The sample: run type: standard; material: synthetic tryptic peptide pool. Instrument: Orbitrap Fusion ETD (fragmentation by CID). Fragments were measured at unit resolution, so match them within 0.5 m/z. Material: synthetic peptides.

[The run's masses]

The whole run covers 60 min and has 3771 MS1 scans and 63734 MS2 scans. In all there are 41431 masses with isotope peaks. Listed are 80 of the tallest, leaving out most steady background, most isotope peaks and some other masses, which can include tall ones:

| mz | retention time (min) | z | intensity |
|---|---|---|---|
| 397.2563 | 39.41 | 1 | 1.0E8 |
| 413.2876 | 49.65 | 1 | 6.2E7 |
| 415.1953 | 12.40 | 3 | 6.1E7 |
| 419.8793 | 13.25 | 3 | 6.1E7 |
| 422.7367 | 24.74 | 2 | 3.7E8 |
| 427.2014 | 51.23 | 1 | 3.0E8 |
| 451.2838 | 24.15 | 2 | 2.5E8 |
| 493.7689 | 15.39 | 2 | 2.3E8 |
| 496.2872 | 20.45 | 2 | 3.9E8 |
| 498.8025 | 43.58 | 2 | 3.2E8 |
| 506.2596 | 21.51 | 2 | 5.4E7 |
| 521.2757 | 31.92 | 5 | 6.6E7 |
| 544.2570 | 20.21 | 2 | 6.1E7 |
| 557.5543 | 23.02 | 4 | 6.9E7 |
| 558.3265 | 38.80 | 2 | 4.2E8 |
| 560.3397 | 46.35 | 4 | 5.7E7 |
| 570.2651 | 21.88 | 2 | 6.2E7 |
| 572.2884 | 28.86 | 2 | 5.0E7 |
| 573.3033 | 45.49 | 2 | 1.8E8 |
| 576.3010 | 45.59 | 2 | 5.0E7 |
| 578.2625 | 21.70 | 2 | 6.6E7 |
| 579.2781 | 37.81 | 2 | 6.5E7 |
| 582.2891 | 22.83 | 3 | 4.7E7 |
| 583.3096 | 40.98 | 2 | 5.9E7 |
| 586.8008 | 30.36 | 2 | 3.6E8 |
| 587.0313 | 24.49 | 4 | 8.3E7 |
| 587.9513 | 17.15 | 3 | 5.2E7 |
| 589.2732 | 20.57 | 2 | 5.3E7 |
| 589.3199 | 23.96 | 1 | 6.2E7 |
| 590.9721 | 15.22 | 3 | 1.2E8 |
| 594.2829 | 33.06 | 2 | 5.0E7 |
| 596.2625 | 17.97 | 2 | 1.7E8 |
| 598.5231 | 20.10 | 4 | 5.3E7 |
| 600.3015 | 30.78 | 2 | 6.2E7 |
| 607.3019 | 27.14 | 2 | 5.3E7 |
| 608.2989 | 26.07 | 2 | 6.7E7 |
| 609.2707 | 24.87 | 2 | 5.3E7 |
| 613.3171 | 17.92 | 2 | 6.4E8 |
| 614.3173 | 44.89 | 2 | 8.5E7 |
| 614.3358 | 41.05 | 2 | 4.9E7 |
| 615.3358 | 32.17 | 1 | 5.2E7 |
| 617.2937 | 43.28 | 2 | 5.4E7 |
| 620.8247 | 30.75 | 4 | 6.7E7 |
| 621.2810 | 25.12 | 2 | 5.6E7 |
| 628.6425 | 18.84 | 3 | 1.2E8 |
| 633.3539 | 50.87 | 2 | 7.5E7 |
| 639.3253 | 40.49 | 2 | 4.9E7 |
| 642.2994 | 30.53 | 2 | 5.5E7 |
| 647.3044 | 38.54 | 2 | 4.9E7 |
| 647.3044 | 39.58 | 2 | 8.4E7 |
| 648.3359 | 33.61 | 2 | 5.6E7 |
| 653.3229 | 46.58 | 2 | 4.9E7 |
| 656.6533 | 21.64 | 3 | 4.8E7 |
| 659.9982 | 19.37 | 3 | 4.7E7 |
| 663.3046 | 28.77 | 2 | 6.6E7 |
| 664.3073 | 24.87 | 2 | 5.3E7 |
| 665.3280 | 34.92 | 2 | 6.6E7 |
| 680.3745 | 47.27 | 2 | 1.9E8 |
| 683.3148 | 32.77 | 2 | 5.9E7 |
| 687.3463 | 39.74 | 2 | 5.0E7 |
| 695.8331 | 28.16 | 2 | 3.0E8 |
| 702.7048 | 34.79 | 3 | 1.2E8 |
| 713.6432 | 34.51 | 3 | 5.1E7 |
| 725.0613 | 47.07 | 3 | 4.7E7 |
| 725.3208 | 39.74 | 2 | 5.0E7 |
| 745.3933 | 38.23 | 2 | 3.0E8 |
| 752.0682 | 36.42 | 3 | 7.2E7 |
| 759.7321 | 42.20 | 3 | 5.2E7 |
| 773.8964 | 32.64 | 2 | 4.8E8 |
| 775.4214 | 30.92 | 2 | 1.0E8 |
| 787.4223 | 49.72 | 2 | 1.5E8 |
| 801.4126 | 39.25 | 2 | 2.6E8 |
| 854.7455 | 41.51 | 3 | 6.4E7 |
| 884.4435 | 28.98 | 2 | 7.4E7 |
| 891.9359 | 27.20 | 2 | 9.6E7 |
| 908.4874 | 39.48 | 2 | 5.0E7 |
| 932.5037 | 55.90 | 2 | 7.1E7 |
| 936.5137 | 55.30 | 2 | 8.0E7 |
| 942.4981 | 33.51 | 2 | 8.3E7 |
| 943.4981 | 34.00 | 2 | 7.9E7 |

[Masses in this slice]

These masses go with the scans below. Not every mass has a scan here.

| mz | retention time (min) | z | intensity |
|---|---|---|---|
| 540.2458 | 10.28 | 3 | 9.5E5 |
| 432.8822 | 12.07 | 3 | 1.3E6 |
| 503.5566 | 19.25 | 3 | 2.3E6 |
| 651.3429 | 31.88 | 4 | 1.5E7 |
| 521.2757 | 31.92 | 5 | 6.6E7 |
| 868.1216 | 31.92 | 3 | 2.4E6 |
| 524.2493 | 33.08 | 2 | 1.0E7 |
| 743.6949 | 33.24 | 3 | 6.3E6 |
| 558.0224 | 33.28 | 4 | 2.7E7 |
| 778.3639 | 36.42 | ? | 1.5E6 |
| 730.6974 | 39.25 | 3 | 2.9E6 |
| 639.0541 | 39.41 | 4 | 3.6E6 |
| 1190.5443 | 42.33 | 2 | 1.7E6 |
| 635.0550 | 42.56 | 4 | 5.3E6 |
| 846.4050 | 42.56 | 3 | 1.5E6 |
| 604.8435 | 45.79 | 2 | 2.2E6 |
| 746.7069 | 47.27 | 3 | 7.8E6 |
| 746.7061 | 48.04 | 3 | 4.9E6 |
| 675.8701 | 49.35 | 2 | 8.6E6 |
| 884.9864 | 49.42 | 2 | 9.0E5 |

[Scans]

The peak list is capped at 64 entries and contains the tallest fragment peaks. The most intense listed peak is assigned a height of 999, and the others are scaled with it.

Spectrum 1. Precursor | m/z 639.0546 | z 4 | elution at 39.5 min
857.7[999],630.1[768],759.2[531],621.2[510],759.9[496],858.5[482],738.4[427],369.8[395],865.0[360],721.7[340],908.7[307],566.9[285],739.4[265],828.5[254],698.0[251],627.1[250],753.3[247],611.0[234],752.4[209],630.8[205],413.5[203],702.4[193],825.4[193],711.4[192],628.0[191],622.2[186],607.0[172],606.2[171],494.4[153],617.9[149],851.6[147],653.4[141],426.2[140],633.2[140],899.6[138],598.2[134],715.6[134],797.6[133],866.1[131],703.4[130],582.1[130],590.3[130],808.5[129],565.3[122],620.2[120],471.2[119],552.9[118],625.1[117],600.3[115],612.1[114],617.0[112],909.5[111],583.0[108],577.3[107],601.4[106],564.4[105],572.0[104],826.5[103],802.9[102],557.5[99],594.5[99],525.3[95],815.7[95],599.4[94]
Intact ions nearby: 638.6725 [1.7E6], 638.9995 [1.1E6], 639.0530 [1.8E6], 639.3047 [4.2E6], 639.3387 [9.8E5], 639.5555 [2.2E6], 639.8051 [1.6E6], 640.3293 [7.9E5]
What each peak is: y6^2 (369.8) | y4 (494.4) | b9^2 (552.9) | b5 (577.3) | b12^2 (711.4) | y19^3 (721.7) | y6 (738.4) | y6 isotope (739.4) | y20^3 (759.2) | b13^2 (759.9) | y7 (825.4) | y7 isotope (826.5) | b15^2 (865.0) | b16^2 (908.7)
Putative IDs:
* YDLANQDHM(ox)MDAPPLSPFPHIK (60%)
* YDLANQDHMM(ox)DAPPLSPFPHIK (35%)
The site of the modification is ambiguous.

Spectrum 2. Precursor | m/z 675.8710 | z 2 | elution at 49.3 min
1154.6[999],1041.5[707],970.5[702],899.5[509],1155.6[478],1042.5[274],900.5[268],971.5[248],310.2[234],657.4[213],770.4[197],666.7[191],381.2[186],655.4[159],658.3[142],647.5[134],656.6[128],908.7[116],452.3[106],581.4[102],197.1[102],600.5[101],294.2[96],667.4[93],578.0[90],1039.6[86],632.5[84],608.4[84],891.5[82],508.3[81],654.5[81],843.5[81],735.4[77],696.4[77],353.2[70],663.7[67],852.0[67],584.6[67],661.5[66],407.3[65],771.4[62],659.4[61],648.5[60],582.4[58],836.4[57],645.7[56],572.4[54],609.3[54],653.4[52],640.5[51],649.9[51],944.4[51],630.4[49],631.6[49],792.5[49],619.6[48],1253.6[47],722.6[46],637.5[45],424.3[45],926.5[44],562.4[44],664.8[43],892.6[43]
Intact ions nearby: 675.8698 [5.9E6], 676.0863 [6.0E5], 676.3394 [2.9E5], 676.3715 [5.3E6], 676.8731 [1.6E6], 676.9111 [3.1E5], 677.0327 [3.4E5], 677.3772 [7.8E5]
What each peak is: b2 (197.1) | y2 (294.2) | b3 (310.2) | a4 (353.2) | b4 (381.2) | y3 (407.3) | a5 (424.3) | b5 (452.3) | y4 (508.3) | y10^2 (578.0) | b6 (581.4) | y5-H2O (637.5) | y5 (655.4) | p-H2O^2 (666.7) | b7 (696.4) | y6 (770.4) | y6 isotope (771.4) | b8 (843.5) | y7 (899.5) | y7 isotope (900.5) | b9-H2O (926.5) | b9 (944.4) | y8 (970.5) | y8 isotope (971.5) | b10-H2O (1039.6) | y9 (1041.5) | y9 isotope (1042.5) | y10 (1154.6) | y10 isotope (1155.6) | y11 (1253.6)
Putative IDs:
* PVLAAEDFTIFK (99%)

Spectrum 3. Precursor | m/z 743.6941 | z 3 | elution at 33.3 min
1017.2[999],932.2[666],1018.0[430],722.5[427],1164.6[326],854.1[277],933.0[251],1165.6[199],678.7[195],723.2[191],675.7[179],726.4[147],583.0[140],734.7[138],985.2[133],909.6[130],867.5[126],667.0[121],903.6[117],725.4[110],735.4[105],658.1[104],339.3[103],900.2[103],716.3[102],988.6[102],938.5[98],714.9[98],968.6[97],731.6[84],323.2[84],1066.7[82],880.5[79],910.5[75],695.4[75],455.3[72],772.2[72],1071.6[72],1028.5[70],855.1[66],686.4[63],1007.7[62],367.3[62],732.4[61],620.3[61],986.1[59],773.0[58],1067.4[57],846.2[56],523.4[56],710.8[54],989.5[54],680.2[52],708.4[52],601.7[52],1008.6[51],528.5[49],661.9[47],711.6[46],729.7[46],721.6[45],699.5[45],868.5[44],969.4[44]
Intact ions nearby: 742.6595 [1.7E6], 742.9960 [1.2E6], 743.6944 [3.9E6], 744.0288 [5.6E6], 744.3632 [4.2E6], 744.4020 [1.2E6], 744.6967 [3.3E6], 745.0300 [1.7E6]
What each peak is: a4 (339.3) | b4 (367.3) | b6 (523.4) | b13^2 (658.1) | y11^2 (675.7) | y18^3 (678.7) | b7 (686.4) | b14^2 (722.5) | b8-H2O (725.4) | y14^2 (854.1) | b9 (880.5) | y15^2 (903.6) | y16^2 (932.2) | b18^2 (968.6) | y17^2 (988.6) | y18^2 (1017.2) | y8 (1028.5) | y19^2 (1066.7)
Putative IDs:
* PVGIGVYGHPSHLESEFEM(ox)K (99%)

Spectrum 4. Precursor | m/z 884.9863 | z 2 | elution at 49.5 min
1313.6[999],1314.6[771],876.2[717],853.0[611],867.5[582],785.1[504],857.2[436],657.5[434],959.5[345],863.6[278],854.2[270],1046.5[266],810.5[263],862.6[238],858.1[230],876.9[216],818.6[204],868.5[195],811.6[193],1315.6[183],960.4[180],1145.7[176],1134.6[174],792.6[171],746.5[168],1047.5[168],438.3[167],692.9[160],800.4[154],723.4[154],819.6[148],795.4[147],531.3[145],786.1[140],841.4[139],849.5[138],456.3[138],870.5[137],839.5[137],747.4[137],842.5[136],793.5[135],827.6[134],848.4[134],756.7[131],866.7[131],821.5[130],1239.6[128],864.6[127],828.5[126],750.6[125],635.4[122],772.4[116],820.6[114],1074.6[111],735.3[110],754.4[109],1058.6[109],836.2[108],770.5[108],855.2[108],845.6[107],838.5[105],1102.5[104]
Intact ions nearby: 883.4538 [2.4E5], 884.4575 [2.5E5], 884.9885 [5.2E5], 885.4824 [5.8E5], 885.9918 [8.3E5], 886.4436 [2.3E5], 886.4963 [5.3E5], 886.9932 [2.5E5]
What each peak is: b5-H2O (438.3) | b5 (456.3) | y6 (635.4) | y13^2 (657.5) | y14^2 (692.9) | b8 (723.4) | b9 (810.5) | p-H2O^2 (876.2) | y9 (959.5) | y9 isotope (960.4) | y10 (1046.5) | y10 isotope (1047.5) | b12 (1134.6) | y13 (1313.6) | y13 isotope (1314.6)
Putative IDs:
* GLTLAPGLSPARPLFGSD (99%)

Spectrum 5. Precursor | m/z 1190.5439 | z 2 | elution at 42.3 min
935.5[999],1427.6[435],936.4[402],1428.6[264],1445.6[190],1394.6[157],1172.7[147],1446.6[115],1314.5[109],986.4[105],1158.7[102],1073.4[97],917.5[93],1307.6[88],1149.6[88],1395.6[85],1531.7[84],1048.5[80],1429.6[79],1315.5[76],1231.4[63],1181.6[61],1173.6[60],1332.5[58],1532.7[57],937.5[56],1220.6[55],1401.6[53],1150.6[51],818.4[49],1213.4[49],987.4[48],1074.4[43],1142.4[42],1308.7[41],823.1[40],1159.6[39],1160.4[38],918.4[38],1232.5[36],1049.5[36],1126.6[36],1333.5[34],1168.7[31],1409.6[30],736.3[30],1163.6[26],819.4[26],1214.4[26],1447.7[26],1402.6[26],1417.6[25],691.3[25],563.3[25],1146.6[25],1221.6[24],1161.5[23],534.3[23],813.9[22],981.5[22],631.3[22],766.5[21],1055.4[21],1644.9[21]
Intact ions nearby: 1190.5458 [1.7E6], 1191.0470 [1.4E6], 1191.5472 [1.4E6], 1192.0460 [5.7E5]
What each peak is: b4 (534.3) | y5 (563.3) | y6 (691.3) | b6 (736.3) | y14^2 (766.5) | y15^2 (823.1) | y8-H2O (917.5) | y8 (935.5) | y8 isotope (936.4) | b8 (986.4) | b8 isotope (987.4) | y9 (1048.5) | y9 isotope (1049.5) | b9-H2O (1055.4) | b9 (1073.4) | b9 isotope (1074.4) | b10-H2O (1142.4) | y10 (1149.6) | y10 isotope (1150.6) | b10 (1160.4) | b10 isotope (1161.5) | p-H2O^2 (1181.6) | b11-H2O (1213.4) | y11 (1220.6) | y11 isotope (1221.6) | b11 (1231.4) | b11 isotope (1232.5) | y12 (1307.6) | y12 isotope (1308.7) | b12-H2O (1314.5) | b12 (1332.5) | b12 isotope (1333.5) | y13 (1394.6) | y13 isotope (1395.6) | a13 (1417.6) | b13-H2O (1427.6) | b13 (1445.6) | b13 isotope (1446.6) | y14 (1531.7) | y14 isotope (1532.7) | y15 (1644.9)
Putative IDs:
* C(pyrocam)YINSDLHSSATIPFQEEGTK (70%)

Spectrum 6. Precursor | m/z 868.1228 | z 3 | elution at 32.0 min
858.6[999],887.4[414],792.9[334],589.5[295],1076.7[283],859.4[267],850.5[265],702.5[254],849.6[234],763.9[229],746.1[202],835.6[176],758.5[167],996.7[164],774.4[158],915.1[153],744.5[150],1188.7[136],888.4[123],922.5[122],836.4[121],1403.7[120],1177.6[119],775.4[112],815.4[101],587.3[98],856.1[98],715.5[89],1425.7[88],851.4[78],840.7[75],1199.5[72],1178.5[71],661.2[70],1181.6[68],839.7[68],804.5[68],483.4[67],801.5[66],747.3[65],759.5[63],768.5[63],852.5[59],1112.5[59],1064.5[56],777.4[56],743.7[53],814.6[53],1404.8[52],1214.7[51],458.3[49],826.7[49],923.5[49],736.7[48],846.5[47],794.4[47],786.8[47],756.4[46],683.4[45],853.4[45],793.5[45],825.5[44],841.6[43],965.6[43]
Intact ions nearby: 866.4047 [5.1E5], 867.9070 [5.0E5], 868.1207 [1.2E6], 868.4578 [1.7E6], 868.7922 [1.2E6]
What each peak is: y4 (458.3) | y8^2 (483.4) | y5 (587.3) | y10^2 (589.5) | y12^2 (702.5) | y6 (715.5) | y13^2 (746.1) | b6-H2O (756.4) | y19^3 (763.9) | b6 (774.4) | y20^3 (792.9) | y15-H2O^2 (849.6) | y15^2 (858.6) | b7 (887.4) | b7 isotope (888.4) | y16^2 (915.1) | y8 (965.6) | y17^2 (996.7) | y18^2 (1076.7) | b9 (1112.5) | y10 (1177.6) | y10 isotope (1178.5) | b10-H2O (1181.6) | y20^2 (1188.7) | b10 (1199.5) | b21^2 (1214.7) | y12 (1403.7) | y12 isotope (1404.8) | b12 (1425.7)
Putative IDs:
* LISHC(cam)YIPQSPEPDLHKEALVR (99%)

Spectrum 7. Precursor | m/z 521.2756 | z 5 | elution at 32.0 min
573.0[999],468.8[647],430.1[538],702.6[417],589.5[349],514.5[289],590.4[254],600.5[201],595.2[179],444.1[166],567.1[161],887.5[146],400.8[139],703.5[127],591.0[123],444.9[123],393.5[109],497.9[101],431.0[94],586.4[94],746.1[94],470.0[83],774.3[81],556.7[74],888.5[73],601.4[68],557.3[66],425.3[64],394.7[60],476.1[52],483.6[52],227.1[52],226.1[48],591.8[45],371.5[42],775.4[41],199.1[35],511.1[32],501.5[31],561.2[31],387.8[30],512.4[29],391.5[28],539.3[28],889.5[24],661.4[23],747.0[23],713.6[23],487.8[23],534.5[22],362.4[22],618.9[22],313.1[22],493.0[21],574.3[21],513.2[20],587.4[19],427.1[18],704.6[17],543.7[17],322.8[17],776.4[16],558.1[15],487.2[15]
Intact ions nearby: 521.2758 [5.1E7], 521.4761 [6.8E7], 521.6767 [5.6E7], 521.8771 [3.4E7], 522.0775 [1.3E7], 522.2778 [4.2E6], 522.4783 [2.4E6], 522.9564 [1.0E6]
Same neutral mass as scan 6, at another charge and at about the same time. Shared peaks include that scan's b6, b7, y10^2, y12^2 and y13^2.
What each peak is: a2 (199.1) | b2 (227.1) | b7^2 (444.1) | y12^3 (468.8) | y13^3 (497.9) | y15^3 (573.0) | y10^2 (589.5) | b10^2 (600.5) | y12^2 (702.6) | b12^2 (713.6) | y13^2 (746.1) | b6 (774.3) | b6 isotope (775.4) | b7 (887.5) | b7 isotope (888.5)
Putative IDs:
* LISHC(cam)YIPQSPEPDLHKEALVR (99%)

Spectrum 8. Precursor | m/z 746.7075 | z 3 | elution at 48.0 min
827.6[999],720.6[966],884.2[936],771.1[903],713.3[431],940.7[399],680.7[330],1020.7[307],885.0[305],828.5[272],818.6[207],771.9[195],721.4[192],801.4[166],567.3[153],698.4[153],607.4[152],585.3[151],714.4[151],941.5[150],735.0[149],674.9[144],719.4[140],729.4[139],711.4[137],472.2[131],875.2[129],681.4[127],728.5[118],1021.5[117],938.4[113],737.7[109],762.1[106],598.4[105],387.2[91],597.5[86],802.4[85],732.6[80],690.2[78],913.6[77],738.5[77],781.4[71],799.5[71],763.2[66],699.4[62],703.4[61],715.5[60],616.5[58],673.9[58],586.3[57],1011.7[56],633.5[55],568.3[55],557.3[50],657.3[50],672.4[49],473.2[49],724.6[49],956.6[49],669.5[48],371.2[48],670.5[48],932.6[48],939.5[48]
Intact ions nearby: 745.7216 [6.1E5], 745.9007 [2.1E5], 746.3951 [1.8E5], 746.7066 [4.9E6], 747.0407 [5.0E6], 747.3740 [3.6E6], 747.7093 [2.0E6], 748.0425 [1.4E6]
What each peak is: b4 (472.2) | b4 isotope (473.2) | y5 (567.3) | b5 (585.3) | b5 isotope (586.3) | y11-H2O^2 (598.4) | y11^2 (607.4) | y18^3 (680.7) | b6 (698.4) | b6 isotope (699.4) | b13^2 (719.4) | y13^2 (720.6) | y14^2 (771.1) | b7-H2O (781.4) | b7 (799.5) | y7 (801.4) | y7 isotope (802.4) | y15-H2O^2 (818.6) | y15^2 (827.6) | y16^2 (884.2) | y8 (938.4) | y8 isotope (939.5) | y17^2 (940.7) | y18^2 (1020.7)
Putative IDs:
* PTC(cam)LLLTPEGAFHSFGYTAR (99%)

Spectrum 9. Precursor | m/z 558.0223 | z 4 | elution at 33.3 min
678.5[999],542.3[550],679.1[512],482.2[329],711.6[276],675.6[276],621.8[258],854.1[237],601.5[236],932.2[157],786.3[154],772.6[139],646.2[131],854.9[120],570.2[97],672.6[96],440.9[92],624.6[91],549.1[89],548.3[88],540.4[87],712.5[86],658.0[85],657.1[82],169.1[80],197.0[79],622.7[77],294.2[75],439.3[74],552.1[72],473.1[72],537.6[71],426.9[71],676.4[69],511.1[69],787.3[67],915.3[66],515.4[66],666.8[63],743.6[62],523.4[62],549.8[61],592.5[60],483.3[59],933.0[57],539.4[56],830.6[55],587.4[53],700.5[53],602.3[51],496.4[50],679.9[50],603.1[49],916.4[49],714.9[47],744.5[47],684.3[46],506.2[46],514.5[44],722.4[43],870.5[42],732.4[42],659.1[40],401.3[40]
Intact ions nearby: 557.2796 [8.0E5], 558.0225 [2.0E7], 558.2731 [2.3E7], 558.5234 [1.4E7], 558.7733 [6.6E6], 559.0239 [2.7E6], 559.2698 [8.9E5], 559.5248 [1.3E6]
The same neutral mass as scan 3, in a different charge state and at about the same time. The peaks in common include scan 3's b6, b13^2, b14^2, y11^2, y14^2, y16^2 and y18^3.
What each peak is: a2 (169.1) | b2 (197.0) | y2 (294.2) | b9^2 (440.9) | b14^3 (482.2) | b6 (523.4) | y4 (570.2) | b12^2 (601.5) | y16^3 (621.8) | b18^3 (646.2) | b13^2 (658.0) | y11^2 (675.6) | y18^3 (678.5) | y19^3 (711.6) | b14^2 (722.4) | y13^2 (772.6) | y6 (786.3) | y6 isotope (787.3) | b16^2 (830.6) | y14^2 (854.1) | y7 (915.3) | y7 isotope (916.4) | y16^2 (932.2)
Putative IDs:
* PVGIGVYGHPSHLESEFEM(ox)K (99%)

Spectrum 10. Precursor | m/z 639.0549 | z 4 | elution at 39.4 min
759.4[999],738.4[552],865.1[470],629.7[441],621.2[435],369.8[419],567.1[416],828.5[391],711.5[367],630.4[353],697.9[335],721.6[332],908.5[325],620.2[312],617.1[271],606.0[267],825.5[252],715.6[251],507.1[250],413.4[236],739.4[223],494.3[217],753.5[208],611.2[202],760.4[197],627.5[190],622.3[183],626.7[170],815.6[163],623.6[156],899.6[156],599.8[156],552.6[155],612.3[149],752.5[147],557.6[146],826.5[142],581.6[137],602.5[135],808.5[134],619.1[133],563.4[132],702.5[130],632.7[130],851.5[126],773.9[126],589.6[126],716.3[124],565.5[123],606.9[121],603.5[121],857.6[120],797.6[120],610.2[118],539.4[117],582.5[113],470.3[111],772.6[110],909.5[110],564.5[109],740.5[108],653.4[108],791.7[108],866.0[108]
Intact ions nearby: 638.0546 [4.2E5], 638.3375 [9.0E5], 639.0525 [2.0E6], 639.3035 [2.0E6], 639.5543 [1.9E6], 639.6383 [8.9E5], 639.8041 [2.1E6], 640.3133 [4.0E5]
What each peak is: y6^2 (369.8) | y4 (494.3) | y10^2 (567.1) | y11^2 (602.5) | y18^3 (697.9) | b12^2 (711.5) | y19^3 (721.6) | y6 (738.4) | y6 isotope (739.4) | y7 (825.5) | y7 isotope (826.5) | b15^2 (865.1) | b16^2 (908.5)
Putative IDs:
* YDLANQDHM(ox)MDAPPLSPFPHIK (65%)
* YDLANQDHMM(ox)DAPPLSPFPHIK (30%)
The site of the modification is ambiguous.

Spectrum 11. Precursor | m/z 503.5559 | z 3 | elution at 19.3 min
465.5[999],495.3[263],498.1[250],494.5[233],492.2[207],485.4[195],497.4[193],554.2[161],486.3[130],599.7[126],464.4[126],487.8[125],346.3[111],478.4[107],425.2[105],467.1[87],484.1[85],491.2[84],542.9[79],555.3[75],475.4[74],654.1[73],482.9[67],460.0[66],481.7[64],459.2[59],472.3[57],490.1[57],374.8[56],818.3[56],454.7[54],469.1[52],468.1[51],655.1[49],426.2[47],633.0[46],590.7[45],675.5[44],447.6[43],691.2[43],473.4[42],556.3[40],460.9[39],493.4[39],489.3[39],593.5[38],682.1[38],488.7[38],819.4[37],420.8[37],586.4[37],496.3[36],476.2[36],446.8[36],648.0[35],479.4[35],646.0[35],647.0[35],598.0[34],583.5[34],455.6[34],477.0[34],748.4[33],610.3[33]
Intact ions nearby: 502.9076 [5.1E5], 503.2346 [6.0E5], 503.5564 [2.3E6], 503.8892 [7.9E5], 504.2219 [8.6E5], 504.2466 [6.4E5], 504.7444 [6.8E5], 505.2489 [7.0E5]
What each peak is: y5^2 (346.3) | y3 (425.2) | y11^3 (465.5) | b8^2 (478.4) | y4 (554.2) | y4 isotope (555.3) | y6 (748.4) | b7 (818.3) | b7 isotope (819.4)
Putative IDs:
* DSRESWGHESYR (99%)

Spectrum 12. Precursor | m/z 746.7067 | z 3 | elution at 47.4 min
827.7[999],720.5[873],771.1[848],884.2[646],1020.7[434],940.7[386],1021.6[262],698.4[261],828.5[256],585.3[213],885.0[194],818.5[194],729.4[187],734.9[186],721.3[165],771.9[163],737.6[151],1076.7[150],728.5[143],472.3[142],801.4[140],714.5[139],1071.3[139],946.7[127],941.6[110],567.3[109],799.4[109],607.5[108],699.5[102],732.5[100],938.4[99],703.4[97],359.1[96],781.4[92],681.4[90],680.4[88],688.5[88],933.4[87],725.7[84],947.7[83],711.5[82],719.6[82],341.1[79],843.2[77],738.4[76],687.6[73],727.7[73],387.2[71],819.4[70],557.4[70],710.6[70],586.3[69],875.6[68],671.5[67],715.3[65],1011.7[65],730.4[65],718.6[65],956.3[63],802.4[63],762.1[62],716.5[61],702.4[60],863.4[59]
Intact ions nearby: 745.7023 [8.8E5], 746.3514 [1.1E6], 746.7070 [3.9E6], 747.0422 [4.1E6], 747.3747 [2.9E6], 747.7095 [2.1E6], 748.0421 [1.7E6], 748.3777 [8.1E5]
The same precursor as scan 8. The peaks in common include that scan's y8, y11^2, y13^2, y14^2, y15^2, y16^2, y17^2 and y18^2.
What each peak is: b3-H2O (341.1) | b3 (359.1) | b4 (472.3) | y5 (567.3) | b5 (585.3) | b5 isotope (586.3) | y11^2 (607.5) | b6-H2O (680.4) | b6 (698.4) | b6 isotope (699.5) | b13-H2O^2 (710.6) | y6 or y19^3 (714.5) | b13^2 (719.6) | y13^2 (720.5) | y14^2 (771.1) | b7-H2O (781.4) | b7 (799.4) | y7 (801.4) | y7 isotope (802.4) | y15-H2O^2 (818.5) | y15^2 (827.7) | y16^2 (884.2) | y8 (938.4) | y17^2 (940.7) | b17^2 (946.7) | y18^2 (1020.7) | y19^2 (1071.3)
Putative IDs:
* PTC(cam)LLLTPEGAFHSFGYTAR (99%)

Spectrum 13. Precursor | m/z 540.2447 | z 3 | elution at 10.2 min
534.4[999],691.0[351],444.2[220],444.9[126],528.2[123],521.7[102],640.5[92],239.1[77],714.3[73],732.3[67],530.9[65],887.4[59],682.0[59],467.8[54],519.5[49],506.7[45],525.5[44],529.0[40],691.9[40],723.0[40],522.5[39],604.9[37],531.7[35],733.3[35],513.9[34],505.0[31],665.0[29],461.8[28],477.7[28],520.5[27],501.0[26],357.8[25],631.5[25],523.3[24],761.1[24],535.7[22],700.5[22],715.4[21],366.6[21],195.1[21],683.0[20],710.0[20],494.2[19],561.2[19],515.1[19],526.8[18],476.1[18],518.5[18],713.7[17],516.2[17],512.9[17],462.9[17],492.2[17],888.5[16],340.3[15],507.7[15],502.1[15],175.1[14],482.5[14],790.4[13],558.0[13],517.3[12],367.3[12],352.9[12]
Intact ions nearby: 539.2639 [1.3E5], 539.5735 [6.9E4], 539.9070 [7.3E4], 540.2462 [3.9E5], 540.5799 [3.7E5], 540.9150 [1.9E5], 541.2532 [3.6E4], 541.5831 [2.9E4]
What each peak is: b2 (239.1) | p-H2O^3 (534.4) | y12^2 (604.9) | y13^2 (640.5) | y14^2 (691.0) | b15^2 (723.0) | b7 (732.3) | y9 (887.4) | y9 isotope (888.5)
Putative IDs:
* THTASPHPGGAEEGDR (99%)

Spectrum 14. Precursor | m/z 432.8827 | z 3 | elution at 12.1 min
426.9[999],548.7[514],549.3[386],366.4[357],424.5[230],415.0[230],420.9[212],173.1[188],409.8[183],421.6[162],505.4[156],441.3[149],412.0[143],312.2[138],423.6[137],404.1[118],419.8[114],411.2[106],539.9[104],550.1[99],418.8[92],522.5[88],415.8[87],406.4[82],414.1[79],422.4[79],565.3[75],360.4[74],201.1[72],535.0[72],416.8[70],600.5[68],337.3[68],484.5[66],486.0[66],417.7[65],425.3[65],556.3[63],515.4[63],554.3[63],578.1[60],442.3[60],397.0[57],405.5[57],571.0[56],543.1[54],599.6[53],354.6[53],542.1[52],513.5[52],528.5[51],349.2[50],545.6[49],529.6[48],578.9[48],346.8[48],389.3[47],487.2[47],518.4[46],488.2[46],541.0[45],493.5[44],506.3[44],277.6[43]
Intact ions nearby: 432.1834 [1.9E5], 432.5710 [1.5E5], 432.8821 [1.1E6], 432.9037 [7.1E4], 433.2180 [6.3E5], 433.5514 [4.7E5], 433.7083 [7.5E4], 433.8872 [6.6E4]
What each peak is: a2 (173.1) | b2 (201.1) | y2 (312.2) | y10^3 (366.4) | y11^3 (404.1) | b9-H2O^2 (419.8) | p-H2O^3 (426.9) | y3 (441.3) | y3 isotope (442.3) | y9^2 (505.4) | y10^2 (548.7) | y4 (554.3)
Putative IDs:
* SLSHGSSSLEHR (99%)

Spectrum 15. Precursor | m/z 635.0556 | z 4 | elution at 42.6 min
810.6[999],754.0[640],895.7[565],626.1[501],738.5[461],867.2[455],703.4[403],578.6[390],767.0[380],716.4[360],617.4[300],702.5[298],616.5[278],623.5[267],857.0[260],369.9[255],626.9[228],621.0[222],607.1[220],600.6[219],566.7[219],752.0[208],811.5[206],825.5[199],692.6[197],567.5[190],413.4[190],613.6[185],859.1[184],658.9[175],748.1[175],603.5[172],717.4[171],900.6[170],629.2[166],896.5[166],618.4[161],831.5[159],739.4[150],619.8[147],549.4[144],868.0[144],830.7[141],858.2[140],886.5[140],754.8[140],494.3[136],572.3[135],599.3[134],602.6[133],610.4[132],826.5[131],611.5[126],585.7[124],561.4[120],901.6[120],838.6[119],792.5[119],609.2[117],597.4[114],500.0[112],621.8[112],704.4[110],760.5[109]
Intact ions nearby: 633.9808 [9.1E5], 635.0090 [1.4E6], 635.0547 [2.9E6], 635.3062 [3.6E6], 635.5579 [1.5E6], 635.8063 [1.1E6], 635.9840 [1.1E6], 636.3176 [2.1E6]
What each peak is: y4 (494.3) | y11^2 (602.6) | b10^2 (610.4) | b12^2 (703.4) | y19^3 or y13-H2O^2 (716.4) | y6 (738.5) | y6 isotope (739.4) | b13^2 (752.0) | y20^3 (754.0) | y7 (825.5) | y7 isotope (826.5) | b15^2 (857.0) | b16^2 (900.6)
Putative IDs:
* YDLANQDHMMDAPPLSPFPHIK (99%)

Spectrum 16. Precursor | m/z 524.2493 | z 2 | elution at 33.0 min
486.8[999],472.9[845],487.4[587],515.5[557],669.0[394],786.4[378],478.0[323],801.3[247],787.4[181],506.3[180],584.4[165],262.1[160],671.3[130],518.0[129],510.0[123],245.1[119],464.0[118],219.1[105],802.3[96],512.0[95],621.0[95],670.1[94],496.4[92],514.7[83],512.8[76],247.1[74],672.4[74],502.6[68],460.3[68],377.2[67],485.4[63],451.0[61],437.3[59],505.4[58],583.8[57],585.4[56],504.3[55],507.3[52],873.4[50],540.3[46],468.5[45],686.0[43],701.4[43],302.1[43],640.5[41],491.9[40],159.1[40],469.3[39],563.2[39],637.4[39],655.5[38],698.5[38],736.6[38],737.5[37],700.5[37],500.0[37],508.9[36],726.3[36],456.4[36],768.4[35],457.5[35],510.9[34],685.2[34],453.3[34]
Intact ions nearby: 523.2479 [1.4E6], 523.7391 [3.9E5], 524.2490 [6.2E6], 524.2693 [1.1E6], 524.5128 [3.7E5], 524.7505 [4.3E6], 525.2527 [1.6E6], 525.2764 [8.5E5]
What each peak is: imm(W) (159.1) | a2 (219.1) | y2-NH3 (245.1) | b2 (247.1) | y2 (262.1) | y3 (377.2) | y4 (464.0) | b8^2 (486.8) | p-H2O^2 (515.5) | y5 (563.2) | b5 (584.4) | b5 isotope (585.4) | b6 (671.3) | b6 isotope (672.4) | b7-H2O (768.4) | b7 (786.4) | b7 isotope (787.4) | y7 (801.3) | y7 isotope (802.3)
Putative IDs:
* FVTHVSDWG (99%)

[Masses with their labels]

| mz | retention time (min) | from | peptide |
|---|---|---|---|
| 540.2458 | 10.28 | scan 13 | THTASPHPGGAEEGDR |
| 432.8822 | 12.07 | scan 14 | SLSHGSSSLEHR |
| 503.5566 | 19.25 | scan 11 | DSRESWGHESYR |
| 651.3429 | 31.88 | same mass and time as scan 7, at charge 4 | LISHC(cam)YIPQSPEPDLHKEALVR |
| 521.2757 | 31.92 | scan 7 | LISHC(cam)YIPQSPEPDLHKEALVR |
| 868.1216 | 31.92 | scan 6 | LISHC(cam)YIPQSPEPDLHKEALVR |
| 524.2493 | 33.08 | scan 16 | FVTHVSDWG |
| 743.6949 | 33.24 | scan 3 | PVGIGVYGHPSHLESEFEM(ox)K |
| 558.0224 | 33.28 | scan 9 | PVGIGVYGHPSHLESEFEM(ox)K |
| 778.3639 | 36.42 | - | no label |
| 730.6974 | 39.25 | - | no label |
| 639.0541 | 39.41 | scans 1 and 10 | YDLANQDHM(ox)MDAPPLSPFPHIK (site uncertain) |
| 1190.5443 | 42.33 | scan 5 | C(pyrocam)YINSDLHSSATIPFQEEGTK (uncertain) |
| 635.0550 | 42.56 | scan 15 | YDLANQDHMMDAPPLSPFPHIK |
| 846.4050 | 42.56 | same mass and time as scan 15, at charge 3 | YDLANQDHMMDAPPLSPFPHIK |
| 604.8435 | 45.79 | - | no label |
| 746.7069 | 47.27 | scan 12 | PTC(cam)LLLTPEGAFHSFGYTAR |
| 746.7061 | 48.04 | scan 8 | PTC(cam)LLLTPEGAFHSFGYTAR |
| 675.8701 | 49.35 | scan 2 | PVLAAEDFTIFK |
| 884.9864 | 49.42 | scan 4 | GLTLAPGLSPARPLFGSD |